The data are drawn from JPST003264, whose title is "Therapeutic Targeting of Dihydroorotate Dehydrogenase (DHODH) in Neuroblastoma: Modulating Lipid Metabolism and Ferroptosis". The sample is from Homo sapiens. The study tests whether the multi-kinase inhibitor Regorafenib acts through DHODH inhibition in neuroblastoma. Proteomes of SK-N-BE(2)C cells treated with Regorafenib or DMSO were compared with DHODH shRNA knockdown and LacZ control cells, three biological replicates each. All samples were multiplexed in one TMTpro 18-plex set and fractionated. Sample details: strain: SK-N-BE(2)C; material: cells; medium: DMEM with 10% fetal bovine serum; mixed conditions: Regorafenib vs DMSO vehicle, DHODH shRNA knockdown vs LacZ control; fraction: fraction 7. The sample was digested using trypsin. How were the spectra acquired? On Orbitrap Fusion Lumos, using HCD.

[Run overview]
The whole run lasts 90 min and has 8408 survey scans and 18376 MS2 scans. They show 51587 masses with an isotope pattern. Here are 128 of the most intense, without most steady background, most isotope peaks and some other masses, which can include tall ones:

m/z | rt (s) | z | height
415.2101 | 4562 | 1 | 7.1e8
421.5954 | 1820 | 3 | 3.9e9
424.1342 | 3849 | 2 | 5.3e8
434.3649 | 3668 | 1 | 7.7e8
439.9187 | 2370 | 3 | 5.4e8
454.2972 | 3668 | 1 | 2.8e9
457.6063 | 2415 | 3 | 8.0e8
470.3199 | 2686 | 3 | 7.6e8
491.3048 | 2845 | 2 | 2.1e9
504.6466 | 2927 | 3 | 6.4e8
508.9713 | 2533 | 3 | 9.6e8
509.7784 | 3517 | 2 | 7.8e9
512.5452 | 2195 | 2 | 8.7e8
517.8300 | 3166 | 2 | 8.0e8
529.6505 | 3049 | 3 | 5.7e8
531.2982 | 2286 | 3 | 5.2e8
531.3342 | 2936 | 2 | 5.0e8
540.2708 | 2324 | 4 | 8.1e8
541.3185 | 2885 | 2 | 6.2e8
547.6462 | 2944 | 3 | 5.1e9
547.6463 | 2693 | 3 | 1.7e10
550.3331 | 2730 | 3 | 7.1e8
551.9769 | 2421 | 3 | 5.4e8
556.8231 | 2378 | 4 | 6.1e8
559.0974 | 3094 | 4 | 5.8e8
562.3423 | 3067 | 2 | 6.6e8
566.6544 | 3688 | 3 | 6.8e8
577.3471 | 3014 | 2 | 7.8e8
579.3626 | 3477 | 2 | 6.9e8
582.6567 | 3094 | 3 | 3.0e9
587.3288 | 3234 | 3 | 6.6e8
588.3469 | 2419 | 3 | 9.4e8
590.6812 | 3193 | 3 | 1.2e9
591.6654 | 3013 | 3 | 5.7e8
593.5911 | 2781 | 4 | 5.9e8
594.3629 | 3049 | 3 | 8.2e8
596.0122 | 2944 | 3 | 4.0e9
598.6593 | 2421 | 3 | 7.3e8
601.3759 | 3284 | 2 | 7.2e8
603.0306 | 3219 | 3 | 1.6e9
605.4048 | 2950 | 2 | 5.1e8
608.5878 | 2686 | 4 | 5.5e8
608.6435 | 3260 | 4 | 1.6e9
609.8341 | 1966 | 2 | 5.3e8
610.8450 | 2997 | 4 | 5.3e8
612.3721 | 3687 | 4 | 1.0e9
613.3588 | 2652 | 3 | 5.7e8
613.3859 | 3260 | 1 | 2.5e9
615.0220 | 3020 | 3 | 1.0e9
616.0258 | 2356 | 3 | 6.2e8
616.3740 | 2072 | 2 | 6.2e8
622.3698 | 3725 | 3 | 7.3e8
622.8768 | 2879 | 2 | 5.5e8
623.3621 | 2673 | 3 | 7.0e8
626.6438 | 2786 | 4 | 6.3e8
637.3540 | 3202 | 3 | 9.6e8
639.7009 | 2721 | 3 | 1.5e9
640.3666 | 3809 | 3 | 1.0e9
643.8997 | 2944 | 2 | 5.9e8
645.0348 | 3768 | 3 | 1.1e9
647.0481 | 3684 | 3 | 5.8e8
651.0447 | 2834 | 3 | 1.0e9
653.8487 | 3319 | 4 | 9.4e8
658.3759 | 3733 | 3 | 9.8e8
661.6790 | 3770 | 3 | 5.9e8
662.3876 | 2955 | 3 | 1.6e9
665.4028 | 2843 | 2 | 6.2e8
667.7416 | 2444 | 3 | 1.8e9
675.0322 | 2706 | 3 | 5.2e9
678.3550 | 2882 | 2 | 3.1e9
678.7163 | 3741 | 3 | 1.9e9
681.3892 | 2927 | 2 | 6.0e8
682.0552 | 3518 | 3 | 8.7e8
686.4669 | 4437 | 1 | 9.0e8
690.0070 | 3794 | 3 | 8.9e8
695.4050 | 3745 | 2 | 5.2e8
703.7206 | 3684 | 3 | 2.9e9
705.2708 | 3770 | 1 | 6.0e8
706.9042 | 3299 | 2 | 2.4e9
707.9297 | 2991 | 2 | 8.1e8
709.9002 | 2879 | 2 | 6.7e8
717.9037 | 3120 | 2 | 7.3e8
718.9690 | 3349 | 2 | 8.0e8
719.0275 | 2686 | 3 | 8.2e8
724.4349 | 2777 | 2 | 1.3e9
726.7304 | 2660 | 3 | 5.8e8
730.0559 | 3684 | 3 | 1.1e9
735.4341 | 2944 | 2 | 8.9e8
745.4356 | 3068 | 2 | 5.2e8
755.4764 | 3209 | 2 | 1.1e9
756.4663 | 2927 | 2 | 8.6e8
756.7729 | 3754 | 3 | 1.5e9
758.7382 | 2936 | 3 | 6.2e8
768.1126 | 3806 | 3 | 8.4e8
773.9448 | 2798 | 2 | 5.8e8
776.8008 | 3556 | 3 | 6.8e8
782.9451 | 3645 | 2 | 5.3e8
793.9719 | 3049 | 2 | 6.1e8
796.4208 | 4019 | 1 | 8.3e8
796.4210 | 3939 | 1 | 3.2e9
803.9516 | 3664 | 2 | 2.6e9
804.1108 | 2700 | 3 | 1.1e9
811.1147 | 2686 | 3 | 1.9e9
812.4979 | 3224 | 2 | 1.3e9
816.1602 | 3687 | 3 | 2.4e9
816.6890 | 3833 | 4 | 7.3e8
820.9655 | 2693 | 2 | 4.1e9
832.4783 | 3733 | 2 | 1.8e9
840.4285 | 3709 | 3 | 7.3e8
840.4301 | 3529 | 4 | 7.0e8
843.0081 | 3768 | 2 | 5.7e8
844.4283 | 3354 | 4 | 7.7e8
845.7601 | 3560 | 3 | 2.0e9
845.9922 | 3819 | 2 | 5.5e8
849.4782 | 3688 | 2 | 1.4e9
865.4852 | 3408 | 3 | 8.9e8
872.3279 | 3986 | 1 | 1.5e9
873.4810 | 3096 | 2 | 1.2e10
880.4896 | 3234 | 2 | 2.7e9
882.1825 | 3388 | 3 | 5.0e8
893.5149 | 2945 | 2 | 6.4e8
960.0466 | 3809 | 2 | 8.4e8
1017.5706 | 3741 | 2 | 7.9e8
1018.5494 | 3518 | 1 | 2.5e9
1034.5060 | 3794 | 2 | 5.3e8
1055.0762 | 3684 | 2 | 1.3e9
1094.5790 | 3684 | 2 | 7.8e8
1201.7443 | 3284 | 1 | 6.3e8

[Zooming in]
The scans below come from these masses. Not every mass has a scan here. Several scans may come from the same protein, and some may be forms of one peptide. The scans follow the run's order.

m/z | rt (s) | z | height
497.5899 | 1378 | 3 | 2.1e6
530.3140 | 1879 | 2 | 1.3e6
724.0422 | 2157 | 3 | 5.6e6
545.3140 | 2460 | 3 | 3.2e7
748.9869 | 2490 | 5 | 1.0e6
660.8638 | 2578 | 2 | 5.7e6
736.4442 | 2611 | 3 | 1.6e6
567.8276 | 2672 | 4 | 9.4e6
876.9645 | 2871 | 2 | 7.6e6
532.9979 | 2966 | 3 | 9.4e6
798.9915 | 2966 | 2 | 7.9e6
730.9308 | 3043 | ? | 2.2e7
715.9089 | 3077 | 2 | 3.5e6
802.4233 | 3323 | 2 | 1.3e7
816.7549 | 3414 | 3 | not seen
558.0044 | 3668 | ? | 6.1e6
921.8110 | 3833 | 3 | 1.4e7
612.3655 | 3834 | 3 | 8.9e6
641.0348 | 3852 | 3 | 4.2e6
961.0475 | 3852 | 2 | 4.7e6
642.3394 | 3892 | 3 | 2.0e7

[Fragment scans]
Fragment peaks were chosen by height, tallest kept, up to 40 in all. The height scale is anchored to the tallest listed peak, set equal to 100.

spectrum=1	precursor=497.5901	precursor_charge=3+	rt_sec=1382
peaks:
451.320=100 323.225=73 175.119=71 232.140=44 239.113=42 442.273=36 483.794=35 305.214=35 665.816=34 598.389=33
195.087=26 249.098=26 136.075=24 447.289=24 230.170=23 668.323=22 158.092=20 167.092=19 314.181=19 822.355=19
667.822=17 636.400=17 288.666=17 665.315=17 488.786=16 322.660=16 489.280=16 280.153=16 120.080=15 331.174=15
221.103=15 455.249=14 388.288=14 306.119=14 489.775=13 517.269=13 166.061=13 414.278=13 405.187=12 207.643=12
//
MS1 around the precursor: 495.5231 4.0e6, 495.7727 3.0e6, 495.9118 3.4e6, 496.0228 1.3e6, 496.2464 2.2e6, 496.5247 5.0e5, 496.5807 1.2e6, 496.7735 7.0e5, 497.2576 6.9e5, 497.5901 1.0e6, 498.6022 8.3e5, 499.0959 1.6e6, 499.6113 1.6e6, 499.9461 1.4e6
Candidates: {"(tmtpro)-RAHGC(cam)FPEGR": "90%"}
Protein: Interferon regulatory factor 2-binding protein 2 (IRF2BP2, Q7Z5L9)
Matched peaks: y1 = 175.119; y2 = 232.140; y7 = 822.355; b6^2+ = 517.269; y1-NH3 = 158.092; imm F = 120.080; whole tag = 305.214

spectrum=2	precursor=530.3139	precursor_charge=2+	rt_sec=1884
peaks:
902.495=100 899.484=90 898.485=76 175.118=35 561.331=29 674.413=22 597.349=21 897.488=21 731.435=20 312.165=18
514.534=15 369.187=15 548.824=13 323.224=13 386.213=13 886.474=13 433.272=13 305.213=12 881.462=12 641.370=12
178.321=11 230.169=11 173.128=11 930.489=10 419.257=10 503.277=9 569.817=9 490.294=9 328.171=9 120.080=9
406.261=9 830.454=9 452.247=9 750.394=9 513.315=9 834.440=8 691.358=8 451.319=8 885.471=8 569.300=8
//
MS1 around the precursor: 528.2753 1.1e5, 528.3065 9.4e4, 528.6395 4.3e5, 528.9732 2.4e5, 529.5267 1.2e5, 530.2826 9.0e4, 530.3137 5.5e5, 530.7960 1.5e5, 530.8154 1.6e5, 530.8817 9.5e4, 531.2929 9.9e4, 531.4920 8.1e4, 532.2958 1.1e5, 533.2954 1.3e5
Candidates: {"(tmtpro)-NAALGPGR": "99%"}
Protein: N-myc proto-oncogene protein (MYCN, P04198)
Matched peaks: y1 = 175.118; y4 = 386.213; y7 = 641.370; b1 = 419.257; b2 = 490.294; b3 = 561.331; b4 = 674.413; b5 = 731.435; y3-NH3 = 312.165; y4-NH3 = 369.187; whole tag = 305.213

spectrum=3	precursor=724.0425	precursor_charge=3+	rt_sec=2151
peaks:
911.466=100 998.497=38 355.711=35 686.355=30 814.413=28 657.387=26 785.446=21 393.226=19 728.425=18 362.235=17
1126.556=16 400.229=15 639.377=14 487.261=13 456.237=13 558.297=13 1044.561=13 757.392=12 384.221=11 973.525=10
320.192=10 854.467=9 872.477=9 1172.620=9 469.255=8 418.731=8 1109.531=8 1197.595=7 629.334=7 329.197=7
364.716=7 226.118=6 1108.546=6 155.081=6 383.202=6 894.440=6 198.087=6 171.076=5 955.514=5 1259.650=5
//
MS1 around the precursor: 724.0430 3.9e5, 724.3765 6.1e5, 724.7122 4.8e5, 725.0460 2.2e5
Candidates: {"(tmtpro)-GPPTAGSTAQSPGAGAASPAGR": "99%"}
Protein: N-myc proto-oncogene protein (MYCN, P04198)
Matched peaks: y4 = 400.229; y5 = 487.261; y6 = 558.297; y7 = 629.334; y8 = 686.355; y9 = 757.392; y10 = 814.413; y11 = 911.466; y11^2+ = 456.237; y12 = 998.497; y13 = 1126.556; y14 = 1197.595; b1 = 362.235; b4 = 657.387; b5 = 728.425; b6 = 785.446; b7 = 872.477; b8 = 973.525; b9 = 1044.561; b10 = 1172.620; b11 = 1259.650; y4-NH3 = 383.202; y5-H2O = 469.255; y11-NH3 = 894.440; y13-H2O = 1108.546; y13-NH3 = 1109.531; b4-H2O = 639.377; b7-H2O = 854.467; b8-H2O = 955.514; internal PG = 155.081; internal PGA = 226.118

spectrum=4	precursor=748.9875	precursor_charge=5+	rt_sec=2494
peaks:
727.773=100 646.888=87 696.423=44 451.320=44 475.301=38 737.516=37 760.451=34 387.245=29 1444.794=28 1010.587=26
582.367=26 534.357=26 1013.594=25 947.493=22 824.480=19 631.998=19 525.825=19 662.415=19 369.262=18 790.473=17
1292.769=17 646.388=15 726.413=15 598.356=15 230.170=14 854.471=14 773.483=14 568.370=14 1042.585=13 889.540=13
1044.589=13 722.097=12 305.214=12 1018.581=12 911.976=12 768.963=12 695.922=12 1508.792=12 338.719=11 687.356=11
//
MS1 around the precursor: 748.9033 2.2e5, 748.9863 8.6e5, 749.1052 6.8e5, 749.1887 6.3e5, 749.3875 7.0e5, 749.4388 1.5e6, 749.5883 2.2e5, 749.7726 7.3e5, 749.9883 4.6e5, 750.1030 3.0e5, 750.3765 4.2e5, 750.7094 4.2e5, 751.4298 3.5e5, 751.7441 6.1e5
Candidates: {"(tmtpro)-RC(cam)LPIHQQHNYAAPSPYVESEDAPPQK(tmtpro)": "60%"}
Protein: N-myc proto-oncogene protein (MYCN, P04198), if the peptide is right
Matched peaks: y1 = 451.320; y3^2+ = 338.719; y4 = 773.483; y4^2+ = 387.245; b12^2+ = 911.976; b13^2+ = 947.493; b13^3+ = 631.998; whole tag = 305.214

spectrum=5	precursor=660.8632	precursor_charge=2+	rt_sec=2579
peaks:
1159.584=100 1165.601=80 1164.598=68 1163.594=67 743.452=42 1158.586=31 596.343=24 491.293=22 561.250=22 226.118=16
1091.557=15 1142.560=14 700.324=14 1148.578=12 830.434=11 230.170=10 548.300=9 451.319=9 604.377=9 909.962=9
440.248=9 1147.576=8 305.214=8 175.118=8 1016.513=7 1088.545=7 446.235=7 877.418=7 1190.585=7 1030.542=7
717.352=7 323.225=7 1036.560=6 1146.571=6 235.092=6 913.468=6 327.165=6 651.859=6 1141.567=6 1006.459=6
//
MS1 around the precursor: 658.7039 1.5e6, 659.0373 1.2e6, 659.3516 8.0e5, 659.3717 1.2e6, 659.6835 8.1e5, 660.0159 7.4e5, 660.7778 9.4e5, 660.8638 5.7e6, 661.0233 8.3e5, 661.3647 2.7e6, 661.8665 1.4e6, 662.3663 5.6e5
Candidates: {"(tmtpro)-WIRPQTSE": "98%"}
Protein: Zinc finger CCCH domain-containing protein 14 (ZC3H14, Q6PJT7)
Matched peaks: y2 = 235.092; y5 = 561.250; y6 = 717.352; y7 = 830.434; b1 = 491.293; b2 = 604.377; y6-NH3 = 700.324; b3-NH3 = 743.452; p-H2O^2+ = 651.859; whole tag = 305.214
Probably co-isolated: (tmtpro)-RVETALEAC(cam)SLPSSR, 3+, precursor 660.69. Ions: y1 = 175.118; y4 = 446.235; y8 = 877.418; y9 = 1006.459; y11 = 1190.585

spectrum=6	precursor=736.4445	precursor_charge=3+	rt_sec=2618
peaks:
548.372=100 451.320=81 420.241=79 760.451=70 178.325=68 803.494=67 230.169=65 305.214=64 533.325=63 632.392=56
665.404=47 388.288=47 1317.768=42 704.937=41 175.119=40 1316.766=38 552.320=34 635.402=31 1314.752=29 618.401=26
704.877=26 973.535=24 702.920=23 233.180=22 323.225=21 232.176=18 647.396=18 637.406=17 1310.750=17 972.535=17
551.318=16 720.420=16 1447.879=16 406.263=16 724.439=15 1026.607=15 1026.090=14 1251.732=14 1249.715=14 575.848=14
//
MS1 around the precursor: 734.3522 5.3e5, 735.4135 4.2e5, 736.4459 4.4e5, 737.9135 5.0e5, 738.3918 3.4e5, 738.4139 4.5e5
Candidates: {"(tmtpro)-DLVQPDK(tmtpro)PASPK(tmtpro)": "99%"}
Protein: Zinc finger CCCH domain-containing protein 14 (ZC3H14, Q6PJT7)
Matched peaks: y1 = 451.320; y2 = 548.372; y3 = 635.402; y5 = 803.494; y6^2+ = 618.401; y8 = 1447.879; y8^2+ = 724.439; b1 = 420.241; b2 = 533.325; b3 = 632.392; b4 = 760.451; b6 = 972.535; b7^2+ = 702.920; whole tag = 305.214

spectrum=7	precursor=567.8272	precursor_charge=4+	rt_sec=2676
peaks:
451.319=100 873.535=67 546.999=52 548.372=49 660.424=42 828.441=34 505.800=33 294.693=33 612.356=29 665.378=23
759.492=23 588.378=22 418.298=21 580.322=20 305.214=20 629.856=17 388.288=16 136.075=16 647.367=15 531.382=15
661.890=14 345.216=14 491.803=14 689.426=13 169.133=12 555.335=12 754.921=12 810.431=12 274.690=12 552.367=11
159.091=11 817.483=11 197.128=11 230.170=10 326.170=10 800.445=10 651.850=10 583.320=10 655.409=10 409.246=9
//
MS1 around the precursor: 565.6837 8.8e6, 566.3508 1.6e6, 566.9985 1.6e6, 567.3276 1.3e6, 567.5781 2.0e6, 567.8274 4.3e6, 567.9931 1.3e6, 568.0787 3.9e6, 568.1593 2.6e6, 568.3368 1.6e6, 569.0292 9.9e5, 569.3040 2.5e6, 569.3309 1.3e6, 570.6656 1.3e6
Candidates: {"(tmtpro)-ILEVNHVNVEGATHK(tmtpro)": "99%"}
Protein: Sorting nexin-27 (SNX27, Q96L92)
Matched peaks: y1 = 451.319; y2 = 588.378; y2^2+ = 294.693; y3 = 689.426; y3^2+ = 345.216; y5 = 817.483; y5^2+ = 409.246; y8^2+ = 580.322; y9^2+ = 629.856; b1 = 418.298; b2 = 531.382; b3 = 660.424; b4 = 759.492; b5 = 873.535; b6^2+ = 505.800; b7^2+ = 555.335; b8^2+ = 612.356; b9^2+ = 661.890; b11^2+ = 754.921; whole tag = 305.214

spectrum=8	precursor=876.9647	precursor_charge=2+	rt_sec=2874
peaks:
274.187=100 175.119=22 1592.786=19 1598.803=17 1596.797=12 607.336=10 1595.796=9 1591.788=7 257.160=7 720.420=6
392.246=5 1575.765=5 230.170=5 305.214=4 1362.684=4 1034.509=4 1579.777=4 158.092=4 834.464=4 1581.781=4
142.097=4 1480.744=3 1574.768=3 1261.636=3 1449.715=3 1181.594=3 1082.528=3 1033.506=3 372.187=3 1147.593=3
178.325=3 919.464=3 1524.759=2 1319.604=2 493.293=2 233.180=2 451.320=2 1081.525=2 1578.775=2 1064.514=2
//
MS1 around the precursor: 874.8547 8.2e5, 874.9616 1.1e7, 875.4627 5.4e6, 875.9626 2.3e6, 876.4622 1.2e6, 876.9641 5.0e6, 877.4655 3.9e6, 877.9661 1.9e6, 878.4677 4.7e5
Candidates: {"(tmtpro)-STNLNC(cam)SVIADVR": "99%"}
Protein: Large ribosomal subunit protein mL53 (MRPL53, Q96EL3)
Matched peaks: y1 = 175.119; y2 = 274.187; y8 = 919.464; y9 = 1033.506; b1 = 392.246; b2 = 493.293; b3 = 607.336; b4 = 720.420; b5 = 834.464; b7 = 1081.525; y1-NH3 = 158.092; y2-NH3 = 257.160; y3-NH3 = 372.187; whole tag = 305.214; b7 iso1 = 1082.528

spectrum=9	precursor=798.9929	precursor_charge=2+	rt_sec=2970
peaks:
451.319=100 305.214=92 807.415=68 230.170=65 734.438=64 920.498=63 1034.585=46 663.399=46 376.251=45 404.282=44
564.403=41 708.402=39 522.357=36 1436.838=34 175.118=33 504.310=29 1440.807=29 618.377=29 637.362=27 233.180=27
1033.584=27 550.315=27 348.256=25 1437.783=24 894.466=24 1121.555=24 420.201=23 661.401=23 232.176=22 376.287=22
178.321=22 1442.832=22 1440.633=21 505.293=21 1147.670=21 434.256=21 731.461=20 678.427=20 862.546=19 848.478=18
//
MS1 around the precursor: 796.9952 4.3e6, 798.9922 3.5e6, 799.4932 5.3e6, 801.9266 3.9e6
Candidates: {"(tmtpro)-AQSSELILK(tmtpro)": "90%"}
Protein: N-myc proto-oncogene protein (MYCN, P04198)
Matched peaks: y1 = 451.319; y2 = 564.403; b1 = 376.251; b2 = 504.310; b5 = 807.415; b6 = 920.498; b7 = 1033.584; a1 = 348.256; whole tag = 305.214

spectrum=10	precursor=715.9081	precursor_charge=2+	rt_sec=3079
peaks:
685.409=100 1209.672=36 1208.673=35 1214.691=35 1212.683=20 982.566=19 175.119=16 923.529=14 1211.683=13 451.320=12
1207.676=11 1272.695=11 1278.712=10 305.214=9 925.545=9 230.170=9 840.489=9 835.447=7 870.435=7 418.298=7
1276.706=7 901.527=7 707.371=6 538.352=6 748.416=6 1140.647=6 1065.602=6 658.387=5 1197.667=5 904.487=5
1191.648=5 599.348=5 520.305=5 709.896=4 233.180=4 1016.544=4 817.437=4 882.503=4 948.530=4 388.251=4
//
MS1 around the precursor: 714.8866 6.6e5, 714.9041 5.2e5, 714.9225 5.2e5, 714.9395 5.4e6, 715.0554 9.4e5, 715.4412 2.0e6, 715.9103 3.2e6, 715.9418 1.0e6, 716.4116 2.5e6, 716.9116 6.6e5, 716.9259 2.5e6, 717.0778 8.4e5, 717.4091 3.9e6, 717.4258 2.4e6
Candidates: unassigned

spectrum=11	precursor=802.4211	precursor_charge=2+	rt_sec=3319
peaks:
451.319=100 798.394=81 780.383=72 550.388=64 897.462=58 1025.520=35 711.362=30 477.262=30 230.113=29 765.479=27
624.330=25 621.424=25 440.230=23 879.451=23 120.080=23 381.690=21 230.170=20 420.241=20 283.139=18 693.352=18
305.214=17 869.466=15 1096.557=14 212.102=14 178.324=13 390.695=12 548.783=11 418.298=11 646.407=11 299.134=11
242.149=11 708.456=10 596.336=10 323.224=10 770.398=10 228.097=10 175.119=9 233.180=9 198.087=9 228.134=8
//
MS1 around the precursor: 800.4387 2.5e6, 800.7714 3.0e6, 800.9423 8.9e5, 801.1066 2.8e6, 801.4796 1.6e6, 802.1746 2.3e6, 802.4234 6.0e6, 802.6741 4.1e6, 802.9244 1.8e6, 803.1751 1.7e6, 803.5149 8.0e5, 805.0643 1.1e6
Candidates: unidentified

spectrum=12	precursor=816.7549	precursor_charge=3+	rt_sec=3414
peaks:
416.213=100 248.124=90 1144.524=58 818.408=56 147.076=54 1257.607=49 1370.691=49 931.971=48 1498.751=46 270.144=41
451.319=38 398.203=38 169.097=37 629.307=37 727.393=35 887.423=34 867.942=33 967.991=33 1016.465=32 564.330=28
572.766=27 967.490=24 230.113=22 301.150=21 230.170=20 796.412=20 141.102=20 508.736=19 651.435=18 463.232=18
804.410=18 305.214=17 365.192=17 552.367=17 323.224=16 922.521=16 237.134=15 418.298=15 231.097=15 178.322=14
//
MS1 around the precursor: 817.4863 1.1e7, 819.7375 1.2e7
Candidates: {"(tmtpro)-SATYC(cam)EQLLQHVQAVPATQ": "99%"}
Protein: Dynein axonemal assembly factor 5 (DNAAF5, Q86Y56)
Matched peaks: y1 = 147.076; y2 = 248.124; y4 = 416.213; b3 = 564.330; b4 = 727.393; b5 = 887.423; b6 = 1016.465; b7 = 1144.524; b8 = 1257.607; b9 = 1370.691; b10 = 1498.751; b11^2+ = 818.408; b12^2+ = 867.942; b13^2+ = 931.971; b14^2+ = 967.490; y2-H2O = 230.113; y2-NH3 = 231.097; y3-H2O = 301.150; y4-H2O = 398.203; y8-NH3 = 796.412; internal PA-CO = 141.102; internal PA = 169.097; internal HV = 237.134; internal PAT = 270.144; internal QHV = 365.192; whole tag = 305.214; b14^2+ iso1 = 967.991

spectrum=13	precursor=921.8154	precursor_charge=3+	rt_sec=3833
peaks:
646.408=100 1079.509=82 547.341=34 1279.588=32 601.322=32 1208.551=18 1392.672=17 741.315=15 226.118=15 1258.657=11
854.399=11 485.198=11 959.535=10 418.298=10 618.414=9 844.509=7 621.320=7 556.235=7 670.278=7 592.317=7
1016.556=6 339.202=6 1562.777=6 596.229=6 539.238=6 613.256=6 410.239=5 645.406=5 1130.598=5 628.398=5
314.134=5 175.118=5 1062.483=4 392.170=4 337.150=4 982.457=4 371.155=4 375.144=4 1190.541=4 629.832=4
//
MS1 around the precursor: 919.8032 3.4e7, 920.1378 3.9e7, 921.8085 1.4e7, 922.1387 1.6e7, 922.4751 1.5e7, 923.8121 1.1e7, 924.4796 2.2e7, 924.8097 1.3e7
Candidates: {"(tmtpro)-LEVPTDGNAGLLAEPQIAMFC(cam)GR": "90%"}
Protein: Amyloid-beta precursor protein (APP, P05067)
Matched peaks: y1 = 175.118; y3 = 392.170; y4 = 539.238; y5 = 670.278; y6 = 741.315; y7 = 854.399; y8 = 982.457; y9 = 1079.509; y10 = 1208.551; y11 = 1279.588; y12 = 1392.672; y14 = 1562.777; b1 = 418.298; b2 = 547.341; b3 = 646.408; b5 = 844.509; b6 = 959.535; b7 = 1016.556; b8 = 1130.598; b10 = 1258.657; y3-NH3 = 375.144; y9-NH3 = 1062.483; y10-H2O = 1190.541; b3-H2O = 628.398; a3 = 618.414; internal PQ = 226.118; internal PTD = 314.134; internal PQI = 339.202; internal PTDG = 371.155; internal PQIA = 410.239; internal PTDGN = 485.198; internal PTDGNA = 556.235

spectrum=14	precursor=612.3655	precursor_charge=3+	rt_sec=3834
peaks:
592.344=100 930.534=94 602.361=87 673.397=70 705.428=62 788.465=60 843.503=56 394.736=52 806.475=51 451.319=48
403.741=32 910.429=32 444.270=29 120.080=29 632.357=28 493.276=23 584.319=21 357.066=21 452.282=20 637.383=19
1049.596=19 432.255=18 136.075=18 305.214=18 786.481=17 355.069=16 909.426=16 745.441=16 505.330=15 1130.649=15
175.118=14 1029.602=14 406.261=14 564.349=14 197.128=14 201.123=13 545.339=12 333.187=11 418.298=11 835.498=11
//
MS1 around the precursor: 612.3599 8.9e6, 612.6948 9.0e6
Candidates: {"(tmtpro)-MGVITVSGLAGLVSAR": "90%"}
Protein: MICOS complex subunit MIC27 (APOOL, Q6UXV4)
Matched peaks: y1 = 175.118; y3 = 333.187; y4 = 432.255; y5 = 545.339; y6 = 602.361; y7 = 673.397; y8 = 786.481; y9 = 843.503; y10 = 930.534; y11 = 1029.602; y12 = 1130.649; b2 = 493.276; b3 = 592.344; b4 = 705.428; b5 = 806.475; b8 = 1049.596; b5-H2O = 788.465; a3 = 564.349; internal TV = 201.123; whole tag = 305.214

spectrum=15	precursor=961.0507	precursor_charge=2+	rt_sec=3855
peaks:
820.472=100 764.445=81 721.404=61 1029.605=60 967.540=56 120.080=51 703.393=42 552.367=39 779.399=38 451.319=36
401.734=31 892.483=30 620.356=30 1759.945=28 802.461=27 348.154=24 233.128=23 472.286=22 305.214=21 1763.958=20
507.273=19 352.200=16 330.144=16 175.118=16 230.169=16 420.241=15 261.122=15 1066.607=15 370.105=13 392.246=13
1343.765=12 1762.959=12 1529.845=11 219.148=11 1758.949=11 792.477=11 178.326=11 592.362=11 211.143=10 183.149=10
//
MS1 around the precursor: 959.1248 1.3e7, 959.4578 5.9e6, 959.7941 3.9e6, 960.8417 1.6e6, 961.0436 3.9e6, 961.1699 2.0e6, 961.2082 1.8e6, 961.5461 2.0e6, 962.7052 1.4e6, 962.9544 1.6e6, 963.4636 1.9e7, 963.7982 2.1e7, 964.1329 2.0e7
Candidates: {"(tmtpro)-SWSNIPFITVPLSR": "90%"}
Protein: Delta-1-pyrroline-5-carboxylate synthase (ALDH18A1, P54886)
Matched peaks: y1 = 175.118; y4 = 472.286; y9 = 1029.605; y12 = 1343.765; y13 = 1529.845; b1 = 392.246; b4 = 779.399; b5 = 892.483; y11-NH3^2+ = 620.356; imm F = 120.080; whole tag = 305.214

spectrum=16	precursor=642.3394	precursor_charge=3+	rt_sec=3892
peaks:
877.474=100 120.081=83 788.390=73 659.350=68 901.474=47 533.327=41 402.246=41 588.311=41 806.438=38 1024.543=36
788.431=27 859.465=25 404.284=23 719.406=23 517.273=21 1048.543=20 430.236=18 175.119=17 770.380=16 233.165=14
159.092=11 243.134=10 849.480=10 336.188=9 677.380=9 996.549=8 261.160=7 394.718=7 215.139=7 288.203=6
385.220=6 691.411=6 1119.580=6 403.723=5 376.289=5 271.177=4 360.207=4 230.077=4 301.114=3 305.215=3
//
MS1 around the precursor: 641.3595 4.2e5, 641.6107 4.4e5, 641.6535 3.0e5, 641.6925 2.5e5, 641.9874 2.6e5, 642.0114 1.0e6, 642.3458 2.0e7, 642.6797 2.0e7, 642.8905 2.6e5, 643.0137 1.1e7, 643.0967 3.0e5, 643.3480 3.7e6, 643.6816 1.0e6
Candidates: {"(tmtpro)-VEWSAFLEAADNLR": "99%"}
Protein: Multifunctional methyltransferase subunit TRM112-like protein (TRMT112, Q9UI30)
Matched peaks: y1 = 175.119; y2 = 288.203; y3 = 402.246; y4 = 517.273; y5 = 588.311; y6 = 659.350; y7 = 788.390; y8 = 901.474; y9 = 1048.543; y10 = 1119.580; b1 = 404.284; b2 = 533.327; b3 = 719.406; b4 = 806.438; b5 = 877.474; b6 = 1024.543; y2-NH3 = 271.177; y3-NH3 = 385.220; y7-H2O = 770.380; b4-H2O = 788.431; b5-H2O = 859.465; a1 = 376.289; a3 = 691.411; a5 = 849.480; a6 = 996.549; internal LE-CO = 215.139; internal DN = 230.077; internal FL-CO = 233.165; internal LE = 243.134; internal FL = 261.160; internal ADN = 301.114; imm F = 120.081; imm W = 159.092; whole tag = 305.215

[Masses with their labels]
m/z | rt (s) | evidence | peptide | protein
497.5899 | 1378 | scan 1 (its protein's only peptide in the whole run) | (tmtpro)-RAHGC(cam)FPEGR | IRF2BP2 (rests on one peptide)
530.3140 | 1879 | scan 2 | (tmtpro)-NAALGPGR | MYCN
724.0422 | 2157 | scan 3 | (tmtpro)-GPPTAGSTAQSPGAGAASPAGR | MYCN
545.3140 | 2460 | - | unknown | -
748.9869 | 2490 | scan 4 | (tmtpro)-RC(cam)LPIHQQHNYAAPSPYVESEDAPPQK(tmtpro) (uncertain) | MYCN, if the peptide is right
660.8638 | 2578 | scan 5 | (tmtpro)-WIRPQTSE | ZC3H14
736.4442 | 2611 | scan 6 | (tmtpro)-DLVQPDK(tmtpro)PASPK(tmtpro) | ZC3H14
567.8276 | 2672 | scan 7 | (tmtpro)-ILEVNHVNVEGATHK(tmtpro) | SNX27
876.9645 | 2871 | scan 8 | (tmtpro)-STNLNC(cam)SVIADVR | MRPL53
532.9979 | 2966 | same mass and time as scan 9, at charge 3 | (tmtpro)-AQSSELILK(tmtpro) | MYCN
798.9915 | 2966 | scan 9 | (tmtpro)-AQSSELILK(tmtpro) | MYCN
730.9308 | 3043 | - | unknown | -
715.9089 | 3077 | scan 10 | unknown | -
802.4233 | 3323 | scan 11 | unknown | -
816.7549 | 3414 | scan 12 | (tmtpro)-SATYC(cam)EQLLQHVQAVPATQ | DNAAF5
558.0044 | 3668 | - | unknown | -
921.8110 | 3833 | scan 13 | (tmtpro)-LEVPTDGNAGLLAEPQIAMFC(cam)GR | APP
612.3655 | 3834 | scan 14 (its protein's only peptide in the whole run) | (tmtpro)-MGVITVSGLAGLVSAR | APOOL (rests on one peptide)
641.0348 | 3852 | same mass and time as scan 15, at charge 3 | (tmtpro)-SWSNIPFITVPLSR | ALDH18A1
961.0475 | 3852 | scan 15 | (tmtpro)-SWSNIPFITVPLSR | ALDH18A1
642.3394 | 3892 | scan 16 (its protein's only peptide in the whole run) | (tmtpro)-VEWSAFLEAADNLR | TRMT112 (rests on one peptide)

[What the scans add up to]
- Scans 2, 3 and 9: 3 peptides of N-myc proto-oncogene protein (MYCN, P04198). These scans cover residues 139-160 and 305-321 of its 464 residues. Scan 4 may belong here too.
- Scans 5 and 6: 2 peptides of Zinc finger CCCH domain-containing protein 14 (ZC3H14, Q6PJT7). These scans cover residues 506-517 and 729-736 of its 736 residues.